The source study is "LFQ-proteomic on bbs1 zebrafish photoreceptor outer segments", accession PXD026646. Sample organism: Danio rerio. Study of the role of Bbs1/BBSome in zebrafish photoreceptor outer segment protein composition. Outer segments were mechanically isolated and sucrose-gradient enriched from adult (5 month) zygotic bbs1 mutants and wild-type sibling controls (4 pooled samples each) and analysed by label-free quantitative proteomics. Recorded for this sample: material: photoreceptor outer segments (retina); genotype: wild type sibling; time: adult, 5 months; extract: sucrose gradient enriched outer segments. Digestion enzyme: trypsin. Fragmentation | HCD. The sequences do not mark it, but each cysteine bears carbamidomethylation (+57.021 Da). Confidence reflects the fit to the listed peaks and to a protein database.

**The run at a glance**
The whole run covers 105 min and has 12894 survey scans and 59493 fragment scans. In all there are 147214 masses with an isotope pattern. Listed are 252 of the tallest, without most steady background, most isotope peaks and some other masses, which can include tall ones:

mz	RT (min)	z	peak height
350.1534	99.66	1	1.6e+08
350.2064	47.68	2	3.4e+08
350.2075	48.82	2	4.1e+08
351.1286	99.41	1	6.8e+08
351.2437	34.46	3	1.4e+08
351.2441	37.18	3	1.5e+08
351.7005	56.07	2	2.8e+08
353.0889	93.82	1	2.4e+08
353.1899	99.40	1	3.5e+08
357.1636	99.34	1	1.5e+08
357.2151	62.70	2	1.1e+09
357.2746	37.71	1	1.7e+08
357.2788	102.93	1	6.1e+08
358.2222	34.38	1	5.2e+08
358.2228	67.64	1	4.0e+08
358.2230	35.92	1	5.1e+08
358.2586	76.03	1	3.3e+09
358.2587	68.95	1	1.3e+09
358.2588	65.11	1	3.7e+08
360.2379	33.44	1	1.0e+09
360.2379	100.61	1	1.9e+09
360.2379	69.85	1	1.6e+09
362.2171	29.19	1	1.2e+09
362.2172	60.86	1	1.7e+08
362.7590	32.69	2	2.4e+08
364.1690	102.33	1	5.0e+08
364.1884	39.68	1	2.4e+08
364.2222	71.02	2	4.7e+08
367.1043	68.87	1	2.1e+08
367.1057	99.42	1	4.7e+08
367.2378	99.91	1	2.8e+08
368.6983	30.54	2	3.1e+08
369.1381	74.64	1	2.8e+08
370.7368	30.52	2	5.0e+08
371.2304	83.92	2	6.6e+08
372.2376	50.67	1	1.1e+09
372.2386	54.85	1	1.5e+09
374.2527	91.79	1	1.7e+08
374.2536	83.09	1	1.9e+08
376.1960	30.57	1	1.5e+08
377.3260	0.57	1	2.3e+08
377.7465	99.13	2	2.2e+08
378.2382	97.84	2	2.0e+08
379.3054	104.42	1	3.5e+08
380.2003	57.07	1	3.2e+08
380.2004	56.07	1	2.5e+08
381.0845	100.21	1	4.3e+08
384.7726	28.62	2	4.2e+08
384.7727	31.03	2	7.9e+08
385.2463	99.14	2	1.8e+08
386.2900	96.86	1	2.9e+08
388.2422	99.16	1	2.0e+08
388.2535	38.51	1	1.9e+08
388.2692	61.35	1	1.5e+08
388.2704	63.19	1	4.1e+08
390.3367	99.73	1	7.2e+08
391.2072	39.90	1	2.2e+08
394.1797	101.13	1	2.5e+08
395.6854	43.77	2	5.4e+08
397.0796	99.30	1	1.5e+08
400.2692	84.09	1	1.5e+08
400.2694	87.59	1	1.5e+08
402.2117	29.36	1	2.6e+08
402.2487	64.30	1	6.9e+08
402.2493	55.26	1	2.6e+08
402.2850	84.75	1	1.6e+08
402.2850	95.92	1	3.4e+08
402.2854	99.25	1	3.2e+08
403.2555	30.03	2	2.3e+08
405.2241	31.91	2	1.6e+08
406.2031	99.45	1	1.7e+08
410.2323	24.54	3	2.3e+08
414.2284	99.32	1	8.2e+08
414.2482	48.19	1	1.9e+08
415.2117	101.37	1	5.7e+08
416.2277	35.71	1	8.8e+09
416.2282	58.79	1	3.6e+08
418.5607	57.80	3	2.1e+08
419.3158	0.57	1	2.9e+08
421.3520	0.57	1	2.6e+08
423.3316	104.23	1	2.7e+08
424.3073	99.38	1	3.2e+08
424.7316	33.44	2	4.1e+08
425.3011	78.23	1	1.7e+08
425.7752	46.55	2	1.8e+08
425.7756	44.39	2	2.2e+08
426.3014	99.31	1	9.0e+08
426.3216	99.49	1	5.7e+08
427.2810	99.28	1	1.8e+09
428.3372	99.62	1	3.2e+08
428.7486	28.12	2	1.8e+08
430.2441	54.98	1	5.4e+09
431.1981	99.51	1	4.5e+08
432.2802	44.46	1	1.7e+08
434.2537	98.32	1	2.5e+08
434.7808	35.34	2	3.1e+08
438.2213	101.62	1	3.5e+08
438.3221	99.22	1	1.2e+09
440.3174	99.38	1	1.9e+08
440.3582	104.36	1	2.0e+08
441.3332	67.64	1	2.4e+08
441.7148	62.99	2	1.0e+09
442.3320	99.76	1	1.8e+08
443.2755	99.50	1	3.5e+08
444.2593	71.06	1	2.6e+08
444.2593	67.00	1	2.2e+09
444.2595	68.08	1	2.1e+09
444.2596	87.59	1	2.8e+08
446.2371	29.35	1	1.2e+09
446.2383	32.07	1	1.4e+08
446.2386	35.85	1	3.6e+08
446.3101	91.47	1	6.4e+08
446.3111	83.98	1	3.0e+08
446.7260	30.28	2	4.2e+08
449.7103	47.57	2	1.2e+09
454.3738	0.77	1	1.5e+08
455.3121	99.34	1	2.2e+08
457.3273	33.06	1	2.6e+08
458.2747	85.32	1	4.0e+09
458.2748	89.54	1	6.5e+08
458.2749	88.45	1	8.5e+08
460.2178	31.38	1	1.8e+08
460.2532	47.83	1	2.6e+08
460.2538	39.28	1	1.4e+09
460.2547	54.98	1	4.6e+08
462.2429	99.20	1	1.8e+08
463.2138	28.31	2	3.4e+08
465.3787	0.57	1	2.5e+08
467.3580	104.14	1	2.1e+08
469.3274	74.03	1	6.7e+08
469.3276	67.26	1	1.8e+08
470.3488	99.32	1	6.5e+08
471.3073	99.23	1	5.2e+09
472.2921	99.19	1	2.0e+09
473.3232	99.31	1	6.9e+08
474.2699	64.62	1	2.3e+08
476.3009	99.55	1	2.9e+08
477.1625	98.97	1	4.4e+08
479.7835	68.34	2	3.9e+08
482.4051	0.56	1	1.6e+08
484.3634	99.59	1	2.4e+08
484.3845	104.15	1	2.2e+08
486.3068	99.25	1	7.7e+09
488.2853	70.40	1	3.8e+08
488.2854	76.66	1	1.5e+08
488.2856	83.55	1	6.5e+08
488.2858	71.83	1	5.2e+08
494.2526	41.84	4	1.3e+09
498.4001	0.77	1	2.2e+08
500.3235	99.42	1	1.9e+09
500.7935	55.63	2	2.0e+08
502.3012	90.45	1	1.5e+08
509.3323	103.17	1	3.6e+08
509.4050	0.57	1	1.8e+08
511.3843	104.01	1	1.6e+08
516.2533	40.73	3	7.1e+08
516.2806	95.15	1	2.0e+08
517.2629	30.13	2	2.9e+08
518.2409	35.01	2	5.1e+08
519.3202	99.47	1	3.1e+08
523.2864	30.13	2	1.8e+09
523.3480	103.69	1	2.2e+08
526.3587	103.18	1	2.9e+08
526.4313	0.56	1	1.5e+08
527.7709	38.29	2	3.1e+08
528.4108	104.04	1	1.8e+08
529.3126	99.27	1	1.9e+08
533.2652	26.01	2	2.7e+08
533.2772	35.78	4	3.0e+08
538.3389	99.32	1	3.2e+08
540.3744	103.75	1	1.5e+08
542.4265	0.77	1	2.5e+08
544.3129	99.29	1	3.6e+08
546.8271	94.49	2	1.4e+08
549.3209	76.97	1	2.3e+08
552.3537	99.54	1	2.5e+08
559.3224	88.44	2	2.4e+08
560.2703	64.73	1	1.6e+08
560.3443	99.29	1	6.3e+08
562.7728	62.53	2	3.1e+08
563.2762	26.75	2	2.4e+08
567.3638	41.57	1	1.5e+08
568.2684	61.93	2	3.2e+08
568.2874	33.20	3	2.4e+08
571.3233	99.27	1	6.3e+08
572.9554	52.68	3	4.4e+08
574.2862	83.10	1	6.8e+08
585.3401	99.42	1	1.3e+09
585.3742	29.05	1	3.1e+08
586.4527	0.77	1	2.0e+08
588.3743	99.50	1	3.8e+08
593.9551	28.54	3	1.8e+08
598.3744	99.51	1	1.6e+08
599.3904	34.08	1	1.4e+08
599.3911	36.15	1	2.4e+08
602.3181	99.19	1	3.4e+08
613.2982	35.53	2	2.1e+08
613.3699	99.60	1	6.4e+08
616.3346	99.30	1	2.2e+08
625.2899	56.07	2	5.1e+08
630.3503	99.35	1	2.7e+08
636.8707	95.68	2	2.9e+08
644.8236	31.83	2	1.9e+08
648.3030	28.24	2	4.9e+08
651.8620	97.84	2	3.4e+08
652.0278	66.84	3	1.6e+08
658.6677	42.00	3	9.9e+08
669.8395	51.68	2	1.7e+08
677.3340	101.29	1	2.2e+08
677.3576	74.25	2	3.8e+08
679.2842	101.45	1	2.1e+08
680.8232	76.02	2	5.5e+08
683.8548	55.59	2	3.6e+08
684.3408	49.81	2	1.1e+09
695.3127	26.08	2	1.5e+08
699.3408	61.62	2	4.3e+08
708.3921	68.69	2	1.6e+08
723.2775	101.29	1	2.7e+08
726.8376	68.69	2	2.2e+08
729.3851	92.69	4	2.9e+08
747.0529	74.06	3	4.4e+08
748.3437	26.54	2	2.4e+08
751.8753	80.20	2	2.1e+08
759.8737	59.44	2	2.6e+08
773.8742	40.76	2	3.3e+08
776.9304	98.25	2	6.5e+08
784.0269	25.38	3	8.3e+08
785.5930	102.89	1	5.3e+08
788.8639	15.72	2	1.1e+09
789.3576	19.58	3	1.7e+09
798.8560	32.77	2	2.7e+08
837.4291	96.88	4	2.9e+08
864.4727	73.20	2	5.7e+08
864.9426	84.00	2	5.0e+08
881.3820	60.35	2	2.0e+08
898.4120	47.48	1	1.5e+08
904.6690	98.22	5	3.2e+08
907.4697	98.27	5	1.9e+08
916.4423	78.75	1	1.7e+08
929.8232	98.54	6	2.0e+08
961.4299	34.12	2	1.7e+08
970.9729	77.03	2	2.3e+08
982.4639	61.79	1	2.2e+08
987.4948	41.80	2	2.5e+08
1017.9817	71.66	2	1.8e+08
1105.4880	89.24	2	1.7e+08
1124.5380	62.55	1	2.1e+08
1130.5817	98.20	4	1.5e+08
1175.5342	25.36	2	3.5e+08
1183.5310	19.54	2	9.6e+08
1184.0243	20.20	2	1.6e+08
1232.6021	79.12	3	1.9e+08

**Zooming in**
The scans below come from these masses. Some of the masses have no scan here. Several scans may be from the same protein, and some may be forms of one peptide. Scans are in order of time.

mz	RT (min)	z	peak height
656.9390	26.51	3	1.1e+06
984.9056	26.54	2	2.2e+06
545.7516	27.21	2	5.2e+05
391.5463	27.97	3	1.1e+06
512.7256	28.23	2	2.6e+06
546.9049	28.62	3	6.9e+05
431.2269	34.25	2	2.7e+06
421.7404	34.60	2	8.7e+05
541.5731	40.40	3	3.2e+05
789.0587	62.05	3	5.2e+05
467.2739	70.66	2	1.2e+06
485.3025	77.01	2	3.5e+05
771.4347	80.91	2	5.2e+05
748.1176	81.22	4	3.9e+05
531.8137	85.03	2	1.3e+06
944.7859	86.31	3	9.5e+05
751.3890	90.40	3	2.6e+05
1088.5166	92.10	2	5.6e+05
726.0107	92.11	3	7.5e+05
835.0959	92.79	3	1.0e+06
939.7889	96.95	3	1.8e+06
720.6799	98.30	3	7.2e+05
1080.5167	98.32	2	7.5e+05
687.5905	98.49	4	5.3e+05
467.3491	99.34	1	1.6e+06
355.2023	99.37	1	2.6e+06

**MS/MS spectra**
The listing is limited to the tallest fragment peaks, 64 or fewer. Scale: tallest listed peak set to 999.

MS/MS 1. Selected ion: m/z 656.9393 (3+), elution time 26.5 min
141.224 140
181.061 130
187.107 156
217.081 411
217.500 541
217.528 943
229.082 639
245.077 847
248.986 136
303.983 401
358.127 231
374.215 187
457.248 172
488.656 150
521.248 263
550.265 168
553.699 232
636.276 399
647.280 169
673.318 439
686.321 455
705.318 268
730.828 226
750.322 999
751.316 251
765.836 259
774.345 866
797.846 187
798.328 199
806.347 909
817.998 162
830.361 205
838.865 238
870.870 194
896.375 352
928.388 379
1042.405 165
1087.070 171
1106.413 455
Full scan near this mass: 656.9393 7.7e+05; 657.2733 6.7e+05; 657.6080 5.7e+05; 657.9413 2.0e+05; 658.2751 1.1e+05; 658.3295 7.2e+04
Ion assignments: [(374.215, "y3"), (521.248, "y4"), (636.276, "y5"), (750.322, "y6"), (705.318, "y11^2"), (806.347, "y13^2"), (870.870, "y14^2"), (928.388, "y15^2"), (229.082, "b2"), (358.127, "b3"), (1106.413, "b9"), (553.699, "b9^2"), (686.321, "y6-CH4SO"), (673.318, "y11-CH4SO^2"), (774.345, "y13-CH4SO^2"), (797.846, "y13-NH3^2"), (838.865, "y14-CH4SO^2"), (1042.405, "b9-CH4SO")]
Ranked matches:
* (+42.01)-ADESDM(+15.99)RNELNDM(+15.99)QAR, 99%

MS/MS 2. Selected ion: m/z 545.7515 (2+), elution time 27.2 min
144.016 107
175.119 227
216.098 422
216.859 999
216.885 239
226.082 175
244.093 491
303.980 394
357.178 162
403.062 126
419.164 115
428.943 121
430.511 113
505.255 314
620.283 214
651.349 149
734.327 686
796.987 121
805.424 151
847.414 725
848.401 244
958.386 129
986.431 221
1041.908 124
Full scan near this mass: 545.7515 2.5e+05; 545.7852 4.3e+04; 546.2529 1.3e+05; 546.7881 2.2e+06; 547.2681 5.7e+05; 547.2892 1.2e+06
Ion assignments: [(175.119, "y1"), (505.255, "y4"), (620.283, "y5"), (734.327, "y6"), (847.414, "y7"), (244.093, "b2"), (357.178, "b3"), (226.082, "b2-H2O"), (216.098, "a2")]
Ranked matches:
* NELNDMQAR, 99%

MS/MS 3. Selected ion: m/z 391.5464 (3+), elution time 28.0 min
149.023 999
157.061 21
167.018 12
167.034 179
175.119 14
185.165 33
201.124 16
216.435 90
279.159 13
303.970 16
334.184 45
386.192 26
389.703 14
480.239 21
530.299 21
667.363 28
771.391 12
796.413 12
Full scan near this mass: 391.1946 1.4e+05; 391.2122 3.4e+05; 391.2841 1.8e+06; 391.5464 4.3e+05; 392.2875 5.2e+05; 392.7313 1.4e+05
Ion assignments: [(175.119, "y1"), (530.299, "y4"), (667.363, "y5"), (334.184, "y5^2"), (796.413, "y6"), (480.239, "y7^2"), (389.703, "y6-H2O^2"), (185.165, "a2")]
Ranked matches:
* LVYEHNLQR at M+1, 90%

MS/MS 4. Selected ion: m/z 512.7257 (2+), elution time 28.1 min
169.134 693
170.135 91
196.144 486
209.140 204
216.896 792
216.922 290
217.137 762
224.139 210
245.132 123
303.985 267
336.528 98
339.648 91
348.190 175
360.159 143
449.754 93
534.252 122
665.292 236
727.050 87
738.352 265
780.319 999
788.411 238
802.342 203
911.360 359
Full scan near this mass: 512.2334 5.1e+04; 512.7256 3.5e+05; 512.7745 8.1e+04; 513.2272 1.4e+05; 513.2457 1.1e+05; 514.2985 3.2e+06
Ion assignments: [(348.190, "y3"), (534.252, "y5"), (665.292, "y6"), (780.319, "y7"), (911.360, "y8"), (245.132, "b2"), (360.159, "b3"), (217.137, "a2")]
Ranked matches:
* IMDMADSNK, 99%

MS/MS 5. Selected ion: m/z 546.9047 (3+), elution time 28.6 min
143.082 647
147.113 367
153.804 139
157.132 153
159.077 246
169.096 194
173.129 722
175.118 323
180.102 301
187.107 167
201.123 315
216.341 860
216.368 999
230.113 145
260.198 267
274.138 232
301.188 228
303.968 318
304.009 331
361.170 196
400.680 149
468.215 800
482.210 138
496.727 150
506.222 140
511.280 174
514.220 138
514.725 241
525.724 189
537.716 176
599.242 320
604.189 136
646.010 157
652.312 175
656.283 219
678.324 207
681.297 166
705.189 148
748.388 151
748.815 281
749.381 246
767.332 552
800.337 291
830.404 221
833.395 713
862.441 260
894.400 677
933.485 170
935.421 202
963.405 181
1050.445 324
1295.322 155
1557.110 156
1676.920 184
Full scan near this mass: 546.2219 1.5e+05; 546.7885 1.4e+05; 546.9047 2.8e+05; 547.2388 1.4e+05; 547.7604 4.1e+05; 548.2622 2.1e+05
Ion assignments: [(175.118, "y1"), (511.280, "y4"), (800.337, "y6"), (400.680, "y6^2"), (963.405, "y7"), (482.210, "y7^2"), (1050.445, "y8"), (525.724, "y8^2"), (599.242, "y9^2"), (748.815, "y12^2"), (143.082, "b2")]
Ranked matches:
* AAADLM(+15.99)SYCEQHAR, 99%

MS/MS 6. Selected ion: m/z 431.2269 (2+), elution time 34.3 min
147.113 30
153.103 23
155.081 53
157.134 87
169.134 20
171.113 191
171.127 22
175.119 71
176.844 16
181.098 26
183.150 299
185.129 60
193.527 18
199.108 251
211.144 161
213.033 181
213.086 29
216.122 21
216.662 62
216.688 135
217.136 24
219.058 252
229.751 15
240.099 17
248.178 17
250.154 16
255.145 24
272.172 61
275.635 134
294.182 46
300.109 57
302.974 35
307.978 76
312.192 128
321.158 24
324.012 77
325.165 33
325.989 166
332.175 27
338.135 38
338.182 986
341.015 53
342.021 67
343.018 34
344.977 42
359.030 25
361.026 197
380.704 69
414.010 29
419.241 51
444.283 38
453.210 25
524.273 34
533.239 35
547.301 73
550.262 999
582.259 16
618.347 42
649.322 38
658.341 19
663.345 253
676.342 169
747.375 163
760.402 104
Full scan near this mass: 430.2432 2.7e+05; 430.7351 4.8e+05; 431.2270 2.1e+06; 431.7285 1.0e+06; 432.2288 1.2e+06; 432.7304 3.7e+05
Ion assignments: [(175.119, "y1"), (338.182, "y2"), (453.210, "y3"), (550.262, "y4"), (275.635, "y4^2"), (663.345, "y5"), (332.175, "y5^2"), (760.402, "y6"), (380.704, "y6^2"), (199.108, "b2"), (312.192, "b3"), (524.273, "b5"), (321.158, "y2-NH3"), (533.239, "y4-NH3"), (181.098, "b2-H2O"), (294.182, "b3-H2O"), (171.113, "a2"), (183.150, "internal PL-CO"), (211.144, "internal PL"), (213.086, "internal PD")]
Ranked matches:
* TPLPDYR, 95%

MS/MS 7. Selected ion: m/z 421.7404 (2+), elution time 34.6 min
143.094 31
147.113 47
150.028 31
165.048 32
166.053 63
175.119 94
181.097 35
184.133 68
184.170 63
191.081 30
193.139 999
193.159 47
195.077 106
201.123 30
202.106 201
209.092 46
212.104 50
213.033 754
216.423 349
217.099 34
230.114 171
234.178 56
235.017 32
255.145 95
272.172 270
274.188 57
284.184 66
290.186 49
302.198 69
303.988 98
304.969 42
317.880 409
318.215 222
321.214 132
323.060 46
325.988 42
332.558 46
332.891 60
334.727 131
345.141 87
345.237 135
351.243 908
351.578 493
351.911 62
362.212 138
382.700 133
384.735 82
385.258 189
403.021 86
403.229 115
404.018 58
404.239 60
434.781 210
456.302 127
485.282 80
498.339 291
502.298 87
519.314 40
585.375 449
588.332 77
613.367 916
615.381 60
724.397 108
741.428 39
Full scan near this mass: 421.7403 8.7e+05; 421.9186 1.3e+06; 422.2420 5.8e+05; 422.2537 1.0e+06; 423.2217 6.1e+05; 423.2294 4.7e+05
Ion assignments: [(175.119, "y1"), (272.172, "y2"), (385.258, "y3"), (498.339, "y4"), (613.367, "y5"), (741.428, "y6"), (230.114, "b2"), (345.141, "b3"), (255.145, "y2-NH3"), (724.397, "y6-NH3"), (362.212, "y6-H2O^2"), (212.104, "b2-H2O")]
Ranked matches:
* TQDILPR, 99%

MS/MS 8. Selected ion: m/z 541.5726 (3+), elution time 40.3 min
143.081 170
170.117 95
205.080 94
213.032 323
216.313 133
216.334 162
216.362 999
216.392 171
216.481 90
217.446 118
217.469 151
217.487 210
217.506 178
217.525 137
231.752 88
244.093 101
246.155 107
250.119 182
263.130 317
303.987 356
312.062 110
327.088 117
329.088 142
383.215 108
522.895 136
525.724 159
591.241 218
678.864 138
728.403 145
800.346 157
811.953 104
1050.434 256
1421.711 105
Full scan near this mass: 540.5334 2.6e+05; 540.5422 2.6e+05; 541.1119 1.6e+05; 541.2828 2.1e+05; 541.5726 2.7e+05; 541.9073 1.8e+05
Compared with scan 5, this peptide measures about 16.00 Da lighter. Recurring here: scan 5's b2, y6, y8 and y8^2. Moved by the same mass, divided by the ion's charge: that scan's y9^2 to 591.241.
Ion assignments: [(246.155, "y2"), (383.215, "y3"), (800.346, "y6"), (1050.434, "y8"), (525.724, "y8^2"), (591.241, "y9^2"), (143.081, "b2")]
Ranked matches:
* AAADLMSYCEQHAR, 90%

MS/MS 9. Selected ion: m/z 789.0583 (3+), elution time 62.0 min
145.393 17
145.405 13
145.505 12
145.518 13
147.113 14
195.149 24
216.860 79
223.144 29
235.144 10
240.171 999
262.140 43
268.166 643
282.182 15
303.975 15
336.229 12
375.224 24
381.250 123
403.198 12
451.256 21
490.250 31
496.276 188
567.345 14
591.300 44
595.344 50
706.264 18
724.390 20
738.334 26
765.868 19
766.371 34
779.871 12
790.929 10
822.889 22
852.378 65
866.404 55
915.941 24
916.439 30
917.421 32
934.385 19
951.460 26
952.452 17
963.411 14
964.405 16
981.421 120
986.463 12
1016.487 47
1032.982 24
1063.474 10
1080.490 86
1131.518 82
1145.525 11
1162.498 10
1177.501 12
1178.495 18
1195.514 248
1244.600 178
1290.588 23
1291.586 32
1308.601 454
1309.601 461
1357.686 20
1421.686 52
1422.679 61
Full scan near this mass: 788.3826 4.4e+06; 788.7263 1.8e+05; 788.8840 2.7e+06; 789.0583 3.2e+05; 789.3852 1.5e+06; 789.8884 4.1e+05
Ion assignments: [(1016.487, "y8"), (1145.525, "y9"), (1244.600, "y10"), (822.889, "y15^2"), (866.404, "y16^2"), (915.941, "y17^2"), (951.460, "y18^2"), (1032.982, "y19^2"), (403.198, "y6-NH3^2"), (282.182, "b3-H2O"), (916.439, "y17^2 M+1")]
Ranked matches:
* LSVYAVSGTAGNVEHGDQYQLR at M+1, 90%

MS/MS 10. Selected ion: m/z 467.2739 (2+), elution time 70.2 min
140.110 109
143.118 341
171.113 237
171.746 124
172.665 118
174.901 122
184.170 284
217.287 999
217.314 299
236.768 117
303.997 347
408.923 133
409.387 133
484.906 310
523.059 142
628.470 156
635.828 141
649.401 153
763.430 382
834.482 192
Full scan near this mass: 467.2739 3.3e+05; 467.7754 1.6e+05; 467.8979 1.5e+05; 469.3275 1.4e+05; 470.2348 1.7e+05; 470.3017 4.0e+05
Ion assignments: [(649.401, "y5"), (763.430, "y6"), (834.482, "y7"), (171.113, "b2"), (143.118, "a2")]
Ranked matches:
* VANFLELK, 80%

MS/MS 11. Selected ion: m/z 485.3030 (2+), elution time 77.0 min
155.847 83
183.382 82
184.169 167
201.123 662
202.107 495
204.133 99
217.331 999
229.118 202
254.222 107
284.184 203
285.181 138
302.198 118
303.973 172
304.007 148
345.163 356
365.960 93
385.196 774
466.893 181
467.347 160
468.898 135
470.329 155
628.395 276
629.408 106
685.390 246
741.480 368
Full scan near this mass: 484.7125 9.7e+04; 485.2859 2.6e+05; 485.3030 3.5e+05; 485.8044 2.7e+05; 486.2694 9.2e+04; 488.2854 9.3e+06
Ion assignments: [(470.329, "y4"), (628.395, "y6"), (741.480, "y7"), (229.118, "b2"), (201.123, "a2")]
Ranked matches:
* DLLASPLIK, 90%

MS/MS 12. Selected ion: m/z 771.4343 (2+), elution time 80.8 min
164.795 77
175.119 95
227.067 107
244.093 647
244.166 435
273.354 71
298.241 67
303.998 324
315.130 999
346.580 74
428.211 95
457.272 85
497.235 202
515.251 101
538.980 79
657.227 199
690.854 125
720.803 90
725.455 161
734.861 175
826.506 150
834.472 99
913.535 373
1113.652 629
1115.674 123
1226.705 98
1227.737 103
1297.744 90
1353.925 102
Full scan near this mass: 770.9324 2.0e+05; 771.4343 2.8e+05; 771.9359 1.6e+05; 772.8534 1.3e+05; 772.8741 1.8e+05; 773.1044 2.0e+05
Ion assignments: [(244.166, "y2"), (725.455, "y7"), (826.506, "y8"), (913.535, "y9"), (457.272, "y9^2"), (1113.652, "y11"), (244.093, "b2"), (315.130, "b3"), (428.211, "b4"), (515.251, "b5"), (227.067, "b2-NH3"), (497.235, "b5-H2O")]
Ranked matches:
* DQAISLSTGPLTIPK at M+1, 99%

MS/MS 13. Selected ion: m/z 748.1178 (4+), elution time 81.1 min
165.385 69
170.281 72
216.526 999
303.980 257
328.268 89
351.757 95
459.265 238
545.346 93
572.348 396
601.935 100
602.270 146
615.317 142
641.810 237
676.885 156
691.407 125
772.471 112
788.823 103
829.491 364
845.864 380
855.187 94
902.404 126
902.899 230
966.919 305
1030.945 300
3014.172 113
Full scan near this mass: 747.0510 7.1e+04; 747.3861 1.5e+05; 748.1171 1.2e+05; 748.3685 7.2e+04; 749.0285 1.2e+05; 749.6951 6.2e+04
Ion assignments: [(459.265, "y4"), (572.348, "y5"), (772.471, "y7"), (829.491, "y8"), (788.823, "b13^2"), (845.864, "b14^2"), (902.404, "b15^2"), (601.935, "b15^3"), (966.919, "b16^2"), (1030.945, "b17^2"), (602.270, "b15^3 M+1"), (902.899, "b15^2 M+1")]
Ranked matches:
* RVTNDARENEM(+15.99)DENLEQVGSIIGNLR at M+1, 90%

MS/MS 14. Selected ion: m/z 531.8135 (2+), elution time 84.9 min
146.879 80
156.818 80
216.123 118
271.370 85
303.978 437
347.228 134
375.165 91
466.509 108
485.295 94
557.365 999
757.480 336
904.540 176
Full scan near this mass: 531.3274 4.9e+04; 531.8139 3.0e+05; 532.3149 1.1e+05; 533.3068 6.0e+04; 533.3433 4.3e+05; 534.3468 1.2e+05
Ion assignments: [(347.228, "y3"), (557.365, "y5"), (757.480, "y7"), (904.540, "y8"), (375.165, "b4-H2O")]
Ranked matches:
* GTFSIPISLK, 90%

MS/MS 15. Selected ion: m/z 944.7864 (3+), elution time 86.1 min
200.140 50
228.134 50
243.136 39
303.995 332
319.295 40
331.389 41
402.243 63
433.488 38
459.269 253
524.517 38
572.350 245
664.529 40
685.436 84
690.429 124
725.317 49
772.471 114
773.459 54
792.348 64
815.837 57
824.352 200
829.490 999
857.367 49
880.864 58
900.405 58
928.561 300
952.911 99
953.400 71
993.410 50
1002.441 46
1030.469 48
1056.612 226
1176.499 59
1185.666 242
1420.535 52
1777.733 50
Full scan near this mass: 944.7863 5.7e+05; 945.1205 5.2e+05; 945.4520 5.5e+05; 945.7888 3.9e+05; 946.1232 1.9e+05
Ion assignments: [(402.243, "y3"), (459.269, "y4"), (572.350, "y5"), (685.436, "y6"), (772.471, "y7"), (829.490, "y8"), (928.561, "y9"), (1056.612, "y10"), (1185.666, "y11"), (900.405, "b8"), (1176.499, "b10"), (824.352, "b14^2"), (952.911, "b16^2"), (1002.441, "b17^2"), (815.837, "b14-NH3^2"), (200.140, "internal NL-CO"), (228.134, "internal NL"), (243.136, "internal LE")]
Ranked matches:
* VTNDARENEM(+15.99)DENLEQVGSIIGNLR, 90%

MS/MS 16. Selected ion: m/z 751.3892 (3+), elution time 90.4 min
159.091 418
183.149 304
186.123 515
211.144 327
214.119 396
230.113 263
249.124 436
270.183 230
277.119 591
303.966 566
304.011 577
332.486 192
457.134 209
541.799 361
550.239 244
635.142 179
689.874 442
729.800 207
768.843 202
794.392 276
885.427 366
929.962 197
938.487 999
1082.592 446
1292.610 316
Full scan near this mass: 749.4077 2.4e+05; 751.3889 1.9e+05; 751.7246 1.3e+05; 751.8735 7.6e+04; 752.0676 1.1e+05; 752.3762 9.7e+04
Ion assignments: [(1082.592, "y10"), (541.799, "y10^2"), (938.487, "y17^2"), (277.119, "b2"), (929.962, "y17-NH3^2"), (249.124, "a2")]
Ranked matches:
* EFVPPDLELEPSVSEVSHLK at M+1, 60%

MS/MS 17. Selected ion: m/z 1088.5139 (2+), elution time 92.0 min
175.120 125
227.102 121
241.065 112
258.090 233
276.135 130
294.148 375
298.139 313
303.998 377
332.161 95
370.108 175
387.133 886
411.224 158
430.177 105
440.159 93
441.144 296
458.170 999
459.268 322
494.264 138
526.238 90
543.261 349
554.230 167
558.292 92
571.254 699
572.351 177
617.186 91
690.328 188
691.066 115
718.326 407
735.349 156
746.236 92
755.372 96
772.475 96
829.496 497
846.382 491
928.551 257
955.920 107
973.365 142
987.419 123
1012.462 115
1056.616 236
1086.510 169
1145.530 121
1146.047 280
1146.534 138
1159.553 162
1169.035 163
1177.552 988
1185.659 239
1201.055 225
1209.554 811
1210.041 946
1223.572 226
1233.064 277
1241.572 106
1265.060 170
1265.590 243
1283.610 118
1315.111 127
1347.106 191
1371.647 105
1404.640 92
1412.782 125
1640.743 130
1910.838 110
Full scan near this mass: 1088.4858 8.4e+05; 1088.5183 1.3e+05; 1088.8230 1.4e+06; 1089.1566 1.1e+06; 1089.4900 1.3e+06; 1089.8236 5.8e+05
Relative to scan 15, this peptide measures about 656.32 Da lighter. Recurring here: that scan's y4, y5, y7, y8, y9, y10 and y11.
Ion assignments: [(175.120, "y1"), (459.268, "y4"), (572.351, "y5"), (772.475, "y7"), (829.496, "y8"), (928.551, "y9"), (1056.616, "y10"), (1185.659, "y11"), (1412.782, "y13"), (617.186, "b5-H2O"), (746.236, "b6-H2O"), (973.365, "b8-H2O")]
Ranked matches:
* ENEM(+15.99)DENLEQVGSIIGNLR, 90%

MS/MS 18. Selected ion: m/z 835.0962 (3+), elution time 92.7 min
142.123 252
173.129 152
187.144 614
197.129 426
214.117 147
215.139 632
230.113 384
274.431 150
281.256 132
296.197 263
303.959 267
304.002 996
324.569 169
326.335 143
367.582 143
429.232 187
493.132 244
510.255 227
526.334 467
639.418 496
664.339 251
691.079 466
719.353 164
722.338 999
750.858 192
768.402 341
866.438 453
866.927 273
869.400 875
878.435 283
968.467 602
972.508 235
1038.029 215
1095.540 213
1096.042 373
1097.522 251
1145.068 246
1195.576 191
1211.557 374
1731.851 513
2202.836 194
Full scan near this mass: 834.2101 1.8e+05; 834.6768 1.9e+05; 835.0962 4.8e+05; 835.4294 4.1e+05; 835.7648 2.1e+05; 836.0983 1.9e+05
Ion assignments: [(510.255, "y4"), (722.338, "y6"), (869.400, "y7"), (968.467, "y8"), (1097.522, "y9"), (1211.557, "y10"), (1731.851, "y15"), (866.438, "y15^2"), (1038.029, "y18^2"), (1095.540, "y19^2"), (1145.068, "y20^2"), (1195.576, "y21^2"), (215.139, "b2"), (429.232, "b4"), (768.402, "b14^2"), (197.129, "b2-H2O"), (296.197, "b3-H2O"), (187.144, "a2"), (214.117, "internal VN"), (1096.042, "y19^2 M+1")]
Ranked matches:
* ITVDTNKPPVNLNEVFPDFSEK, 99%

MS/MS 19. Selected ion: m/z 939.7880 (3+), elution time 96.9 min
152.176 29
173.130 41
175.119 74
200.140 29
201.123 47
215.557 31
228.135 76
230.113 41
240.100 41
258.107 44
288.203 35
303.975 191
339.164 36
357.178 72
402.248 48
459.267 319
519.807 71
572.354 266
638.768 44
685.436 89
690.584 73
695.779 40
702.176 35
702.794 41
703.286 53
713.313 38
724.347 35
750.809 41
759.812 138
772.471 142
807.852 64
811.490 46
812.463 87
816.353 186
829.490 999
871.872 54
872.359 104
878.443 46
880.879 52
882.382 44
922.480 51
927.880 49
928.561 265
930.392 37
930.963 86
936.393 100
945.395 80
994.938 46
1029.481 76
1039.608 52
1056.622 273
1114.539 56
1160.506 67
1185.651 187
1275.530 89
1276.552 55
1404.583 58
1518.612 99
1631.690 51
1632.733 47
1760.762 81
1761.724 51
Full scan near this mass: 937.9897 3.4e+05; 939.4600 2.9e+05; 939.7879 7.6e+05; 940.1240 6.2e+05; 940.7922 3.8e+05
Ion assignments: [(175.119, "y1"), (288.203, "y2"), (402.248, "y3"), (459.267, "y4"), (572.354, "y5"), (685.436, "y6"), (772.471, "y7"), (829.490, "y8"), (928.561, "y9"), (1056.622, "y10"), (1185.651, "y11"), (201.123, "b2"), (1160.506, "b10"), (1275.530, "b11"), (1404.583, "b12"), (702.794, "b12^2"), (1518.612, "b13"), (759.812, "b13^2"), (1631.690, "b14"), (816.353, "b14^2"), (1760.762, "b15"), (880.879, "b15^2"), (811.490, "y8-H2O"), (812.463, "y8-NH3"), (519.807, "y10-H2O^2"), (750.809, "b13-H2O^2"), (807.852, "b14-NH3^2"), (871.872, "b15-H2O^2"), (872.359, "b15-NH3^2"), (936.393, "b16-NH3^2"), (173.130, "a2"), (200.140, "internal NL-CO"), (228.135, "internal NL"), (230.113, "internal EQ-CO"), (240.100, "internal EQ-H2O"), (258.107, "internal EQ"), (357.178, "internal ENL")]
Ranked matches:
* VTNDARENEMDENLEQVGSIIGNLR at M+1, 99%

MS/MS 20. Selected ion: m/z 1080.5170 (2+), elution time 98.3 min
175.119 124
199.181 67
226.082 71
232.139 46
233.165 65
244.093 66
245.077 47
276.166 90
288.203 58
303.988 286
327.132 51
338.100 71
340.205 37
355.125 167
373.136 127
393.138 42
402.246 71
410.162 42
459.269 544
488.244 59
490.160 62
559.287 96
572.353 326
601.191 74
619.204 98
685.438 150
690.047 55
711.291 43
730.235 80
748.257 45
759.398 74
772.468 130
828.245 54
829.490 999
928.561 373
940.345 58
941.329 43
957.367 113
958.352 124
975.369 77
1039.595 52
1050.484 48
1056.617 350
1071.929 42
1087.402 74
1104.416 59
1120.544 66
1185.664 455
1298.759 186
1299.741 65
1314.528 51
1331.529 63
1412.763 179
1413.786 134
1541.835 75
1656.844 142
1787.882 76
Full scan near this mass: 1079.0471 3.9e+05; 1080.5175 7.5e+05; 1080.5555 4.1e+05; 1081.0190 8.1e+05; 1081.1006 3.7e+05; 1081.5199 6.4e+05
Relative to scan 17, the neutral mass is about 15.99 Da lighter. Shared peaks include scan 17's y1, y4, y5, y7, y8, y9, y10 and y11.
Ion assignments: [(175.119, "y1"), (288.203, "y2"), (402.246, "y3"), (459.269, "y4"), (572.353, "y5"), (685.438, "y6"), (772.468, "y7"), (829.490, "y8"), (928.561, "y9"), (1056.617, "y10"), (1185.664, "y11"), (1298.759, "y12"), (1541.835, "y14"), (1656.844, "y15"), (1787.882, "y16"), (244.093, "b2"), (373.136, "b3"), (619.204, "b5"), (748.257, "b6"), (975.369, "b8"), (1104.416, "b9"), (1331.529, "b11"), (1039.595, "y10-NH3"), (226.082, "b2-H2O"), (355.125, "b3-H2O"), (601.191, "b5-H2O"), (730.235, "b6-H2O"), (957.367, "b8-H2O"), (958.352, "b8-NH3"), (1087.402, "b9-NH3"), (1314.528, "b11-NH3"), (245.077, "internal DE"), (490.160, "internal NEMD")]
Ranked matches:
* ENEMDENLEQVGSIIGNLR, 99%

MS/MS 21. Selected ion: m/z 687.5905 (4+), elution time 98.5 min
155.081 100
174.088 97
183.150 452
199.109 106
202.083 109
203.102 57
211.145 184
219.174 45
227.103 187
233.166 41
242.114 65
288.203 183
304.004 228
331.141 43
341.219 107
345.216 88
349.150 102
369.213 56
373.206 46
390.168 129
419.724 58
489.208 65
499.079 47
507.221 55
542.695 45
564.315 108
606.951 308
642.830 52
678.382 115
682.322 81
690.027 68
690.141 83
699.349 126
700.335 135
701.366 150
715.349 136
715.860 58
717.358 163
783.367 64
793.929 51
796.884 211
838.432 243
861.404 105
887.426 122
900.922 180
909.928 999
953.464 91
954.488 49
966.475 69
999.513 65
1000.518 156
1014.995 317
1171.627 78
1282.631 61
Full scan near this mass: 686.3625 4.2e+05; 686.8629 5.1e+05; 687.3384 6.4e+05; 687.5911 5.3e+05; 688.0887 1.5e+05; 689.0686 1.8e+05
Ion assignments: [(288.203, "y2"), (564.315, "y4"), (701.366, "y5"), (838.432, "y6"), (419.724, "y6^2"), (953.464, "y7"), (1282.631, "y10"), (715.349, "y11^2"), (796.884, "y12^2"), (861.404, "y13^2"), (909.928, "y14^2"), (606.951, "y14^3"), (966.475, "y15^2"), (1014.995, "y16^2"), (202.083, "b2"), (349.150, "b3"), (507.221, "b5"), (717.358, "b7"), (900.922, "y14-H2O^2"), (331.141, "b3-H2O"), (489.208, "b5-H2O"), (699.349, "b7-H2O"), (700.335, "b7-NH3"), (174.088, "a2"), (155.081, "internal GP"), (183.150, "internal PI-CO"), (199.109, "internal PE-CO"), (211.145, "internal PI"), (227.103, "internal PE"), (369.213, "internal TGPI"), (390.168, "internal PEY")]
Ranked matches:
* NSFTGPIPLPEYFETVDHHFELR at M+2, 99%

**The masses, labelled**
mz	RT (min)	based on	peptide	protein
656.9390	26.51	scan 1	(+42.01)-ADESDM(+15.99)RNELNDM(+15.99)QAR	snap25b
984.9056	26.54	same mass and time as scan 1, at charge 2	(+42.01)-ADESDM(+15.99)RNELNDM(+15.99)QAR	snap25b
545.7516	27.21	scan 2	NELNDMQAR	snap25b
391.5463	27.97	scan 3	LVYEHNLQR at M+1	bbs9
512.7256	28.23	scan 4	IMDMADSNK	snap25b
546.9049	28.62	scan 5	AAADLM(+15.99)SYCEQHAR	gng7
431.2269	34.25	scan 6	TPLPDYR	ndufb3
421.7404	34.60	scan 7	TQDILPR	bbs9
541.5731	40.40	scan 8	AAADLMSYCEQHAR	gng7
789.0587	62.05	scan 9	LSVYAVSGTAGNVEHGDQYQLR at M+1	bbs9
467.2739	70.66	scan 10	VANFLELK (uncertain)	bbs9, if the peptide is right
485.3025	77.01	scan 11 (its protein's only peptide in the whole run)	DLLASPLIK	oxr1b (rests on one peptide)
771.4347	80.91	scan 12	DQAISLSTGPLTIPK at M+1	bbs9
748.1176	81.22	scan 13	RVTNDARENEM(+15.99)DENLEQVGSIIGNLR at M+1	snap25b
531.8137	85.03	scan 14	GTFSIPISLK	ndufb3
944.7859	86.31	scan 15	VTNDARENEM(+15.99)DENLEQVGSIIGNLR	snap25b
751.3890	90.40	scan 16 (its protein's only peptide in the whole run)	EFVPPDLELEPSVSEVSHLK at M+1 (uncertain)	oxr1b, if the peptide is right (rests on one peptide)
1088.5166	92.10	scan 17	ENEM(+15.99)DENLEQVGSIIGNLR	snap25b
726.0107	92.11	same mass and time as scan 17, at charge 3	ENEM(+15.99)DENLEQVGSIIGNLR	snap25b
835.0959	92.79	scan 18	ITVDTNKPPVNLNEVFPDFSEK	bbs9
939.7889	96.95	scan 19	VTNDARENEMDENLEQVGSIIGNLR at M+1	snap25b
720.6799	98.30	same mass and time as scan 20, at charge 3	ENEMDENLEQVGSIIGNLR	snap25b
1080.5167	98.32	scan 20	ENEMDENLEQVGSIIGNLR	snap25b
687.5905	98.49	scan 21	NSFTGPIPLPEYFETVDHHFELR at M+2	bbs9
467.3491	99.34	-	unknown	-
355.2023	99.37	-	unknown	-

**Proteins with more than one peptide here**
- Scans 1, 2, 4, 13, 15, 17, 19 and 20: 6 peptides of Synaptosomal-associated protein 25-B (snap25b, Q6PC54). These scans cover residues 2-17, 133-158 and 178-186 of its 203 residues.
- Scans 3, 7, 9, 12, 18 and 21: 6 peptides of Protein PTHB1 isoform X1 (bbs9, A0A8M3AT49). These scans cover residues 103-133, 398-404, 548-569, 634-656 and 790-804 of its 978 residues. Scan 10 may belong here too.
- Scans 6 and 14: 2 peptides of NADH dehydrogenase [ubiquinone] 1 beta subcomplex subunit 3 (ndufb3, Q6P119). These scans cover residues 12-18 and 53-62 of its 94 residues.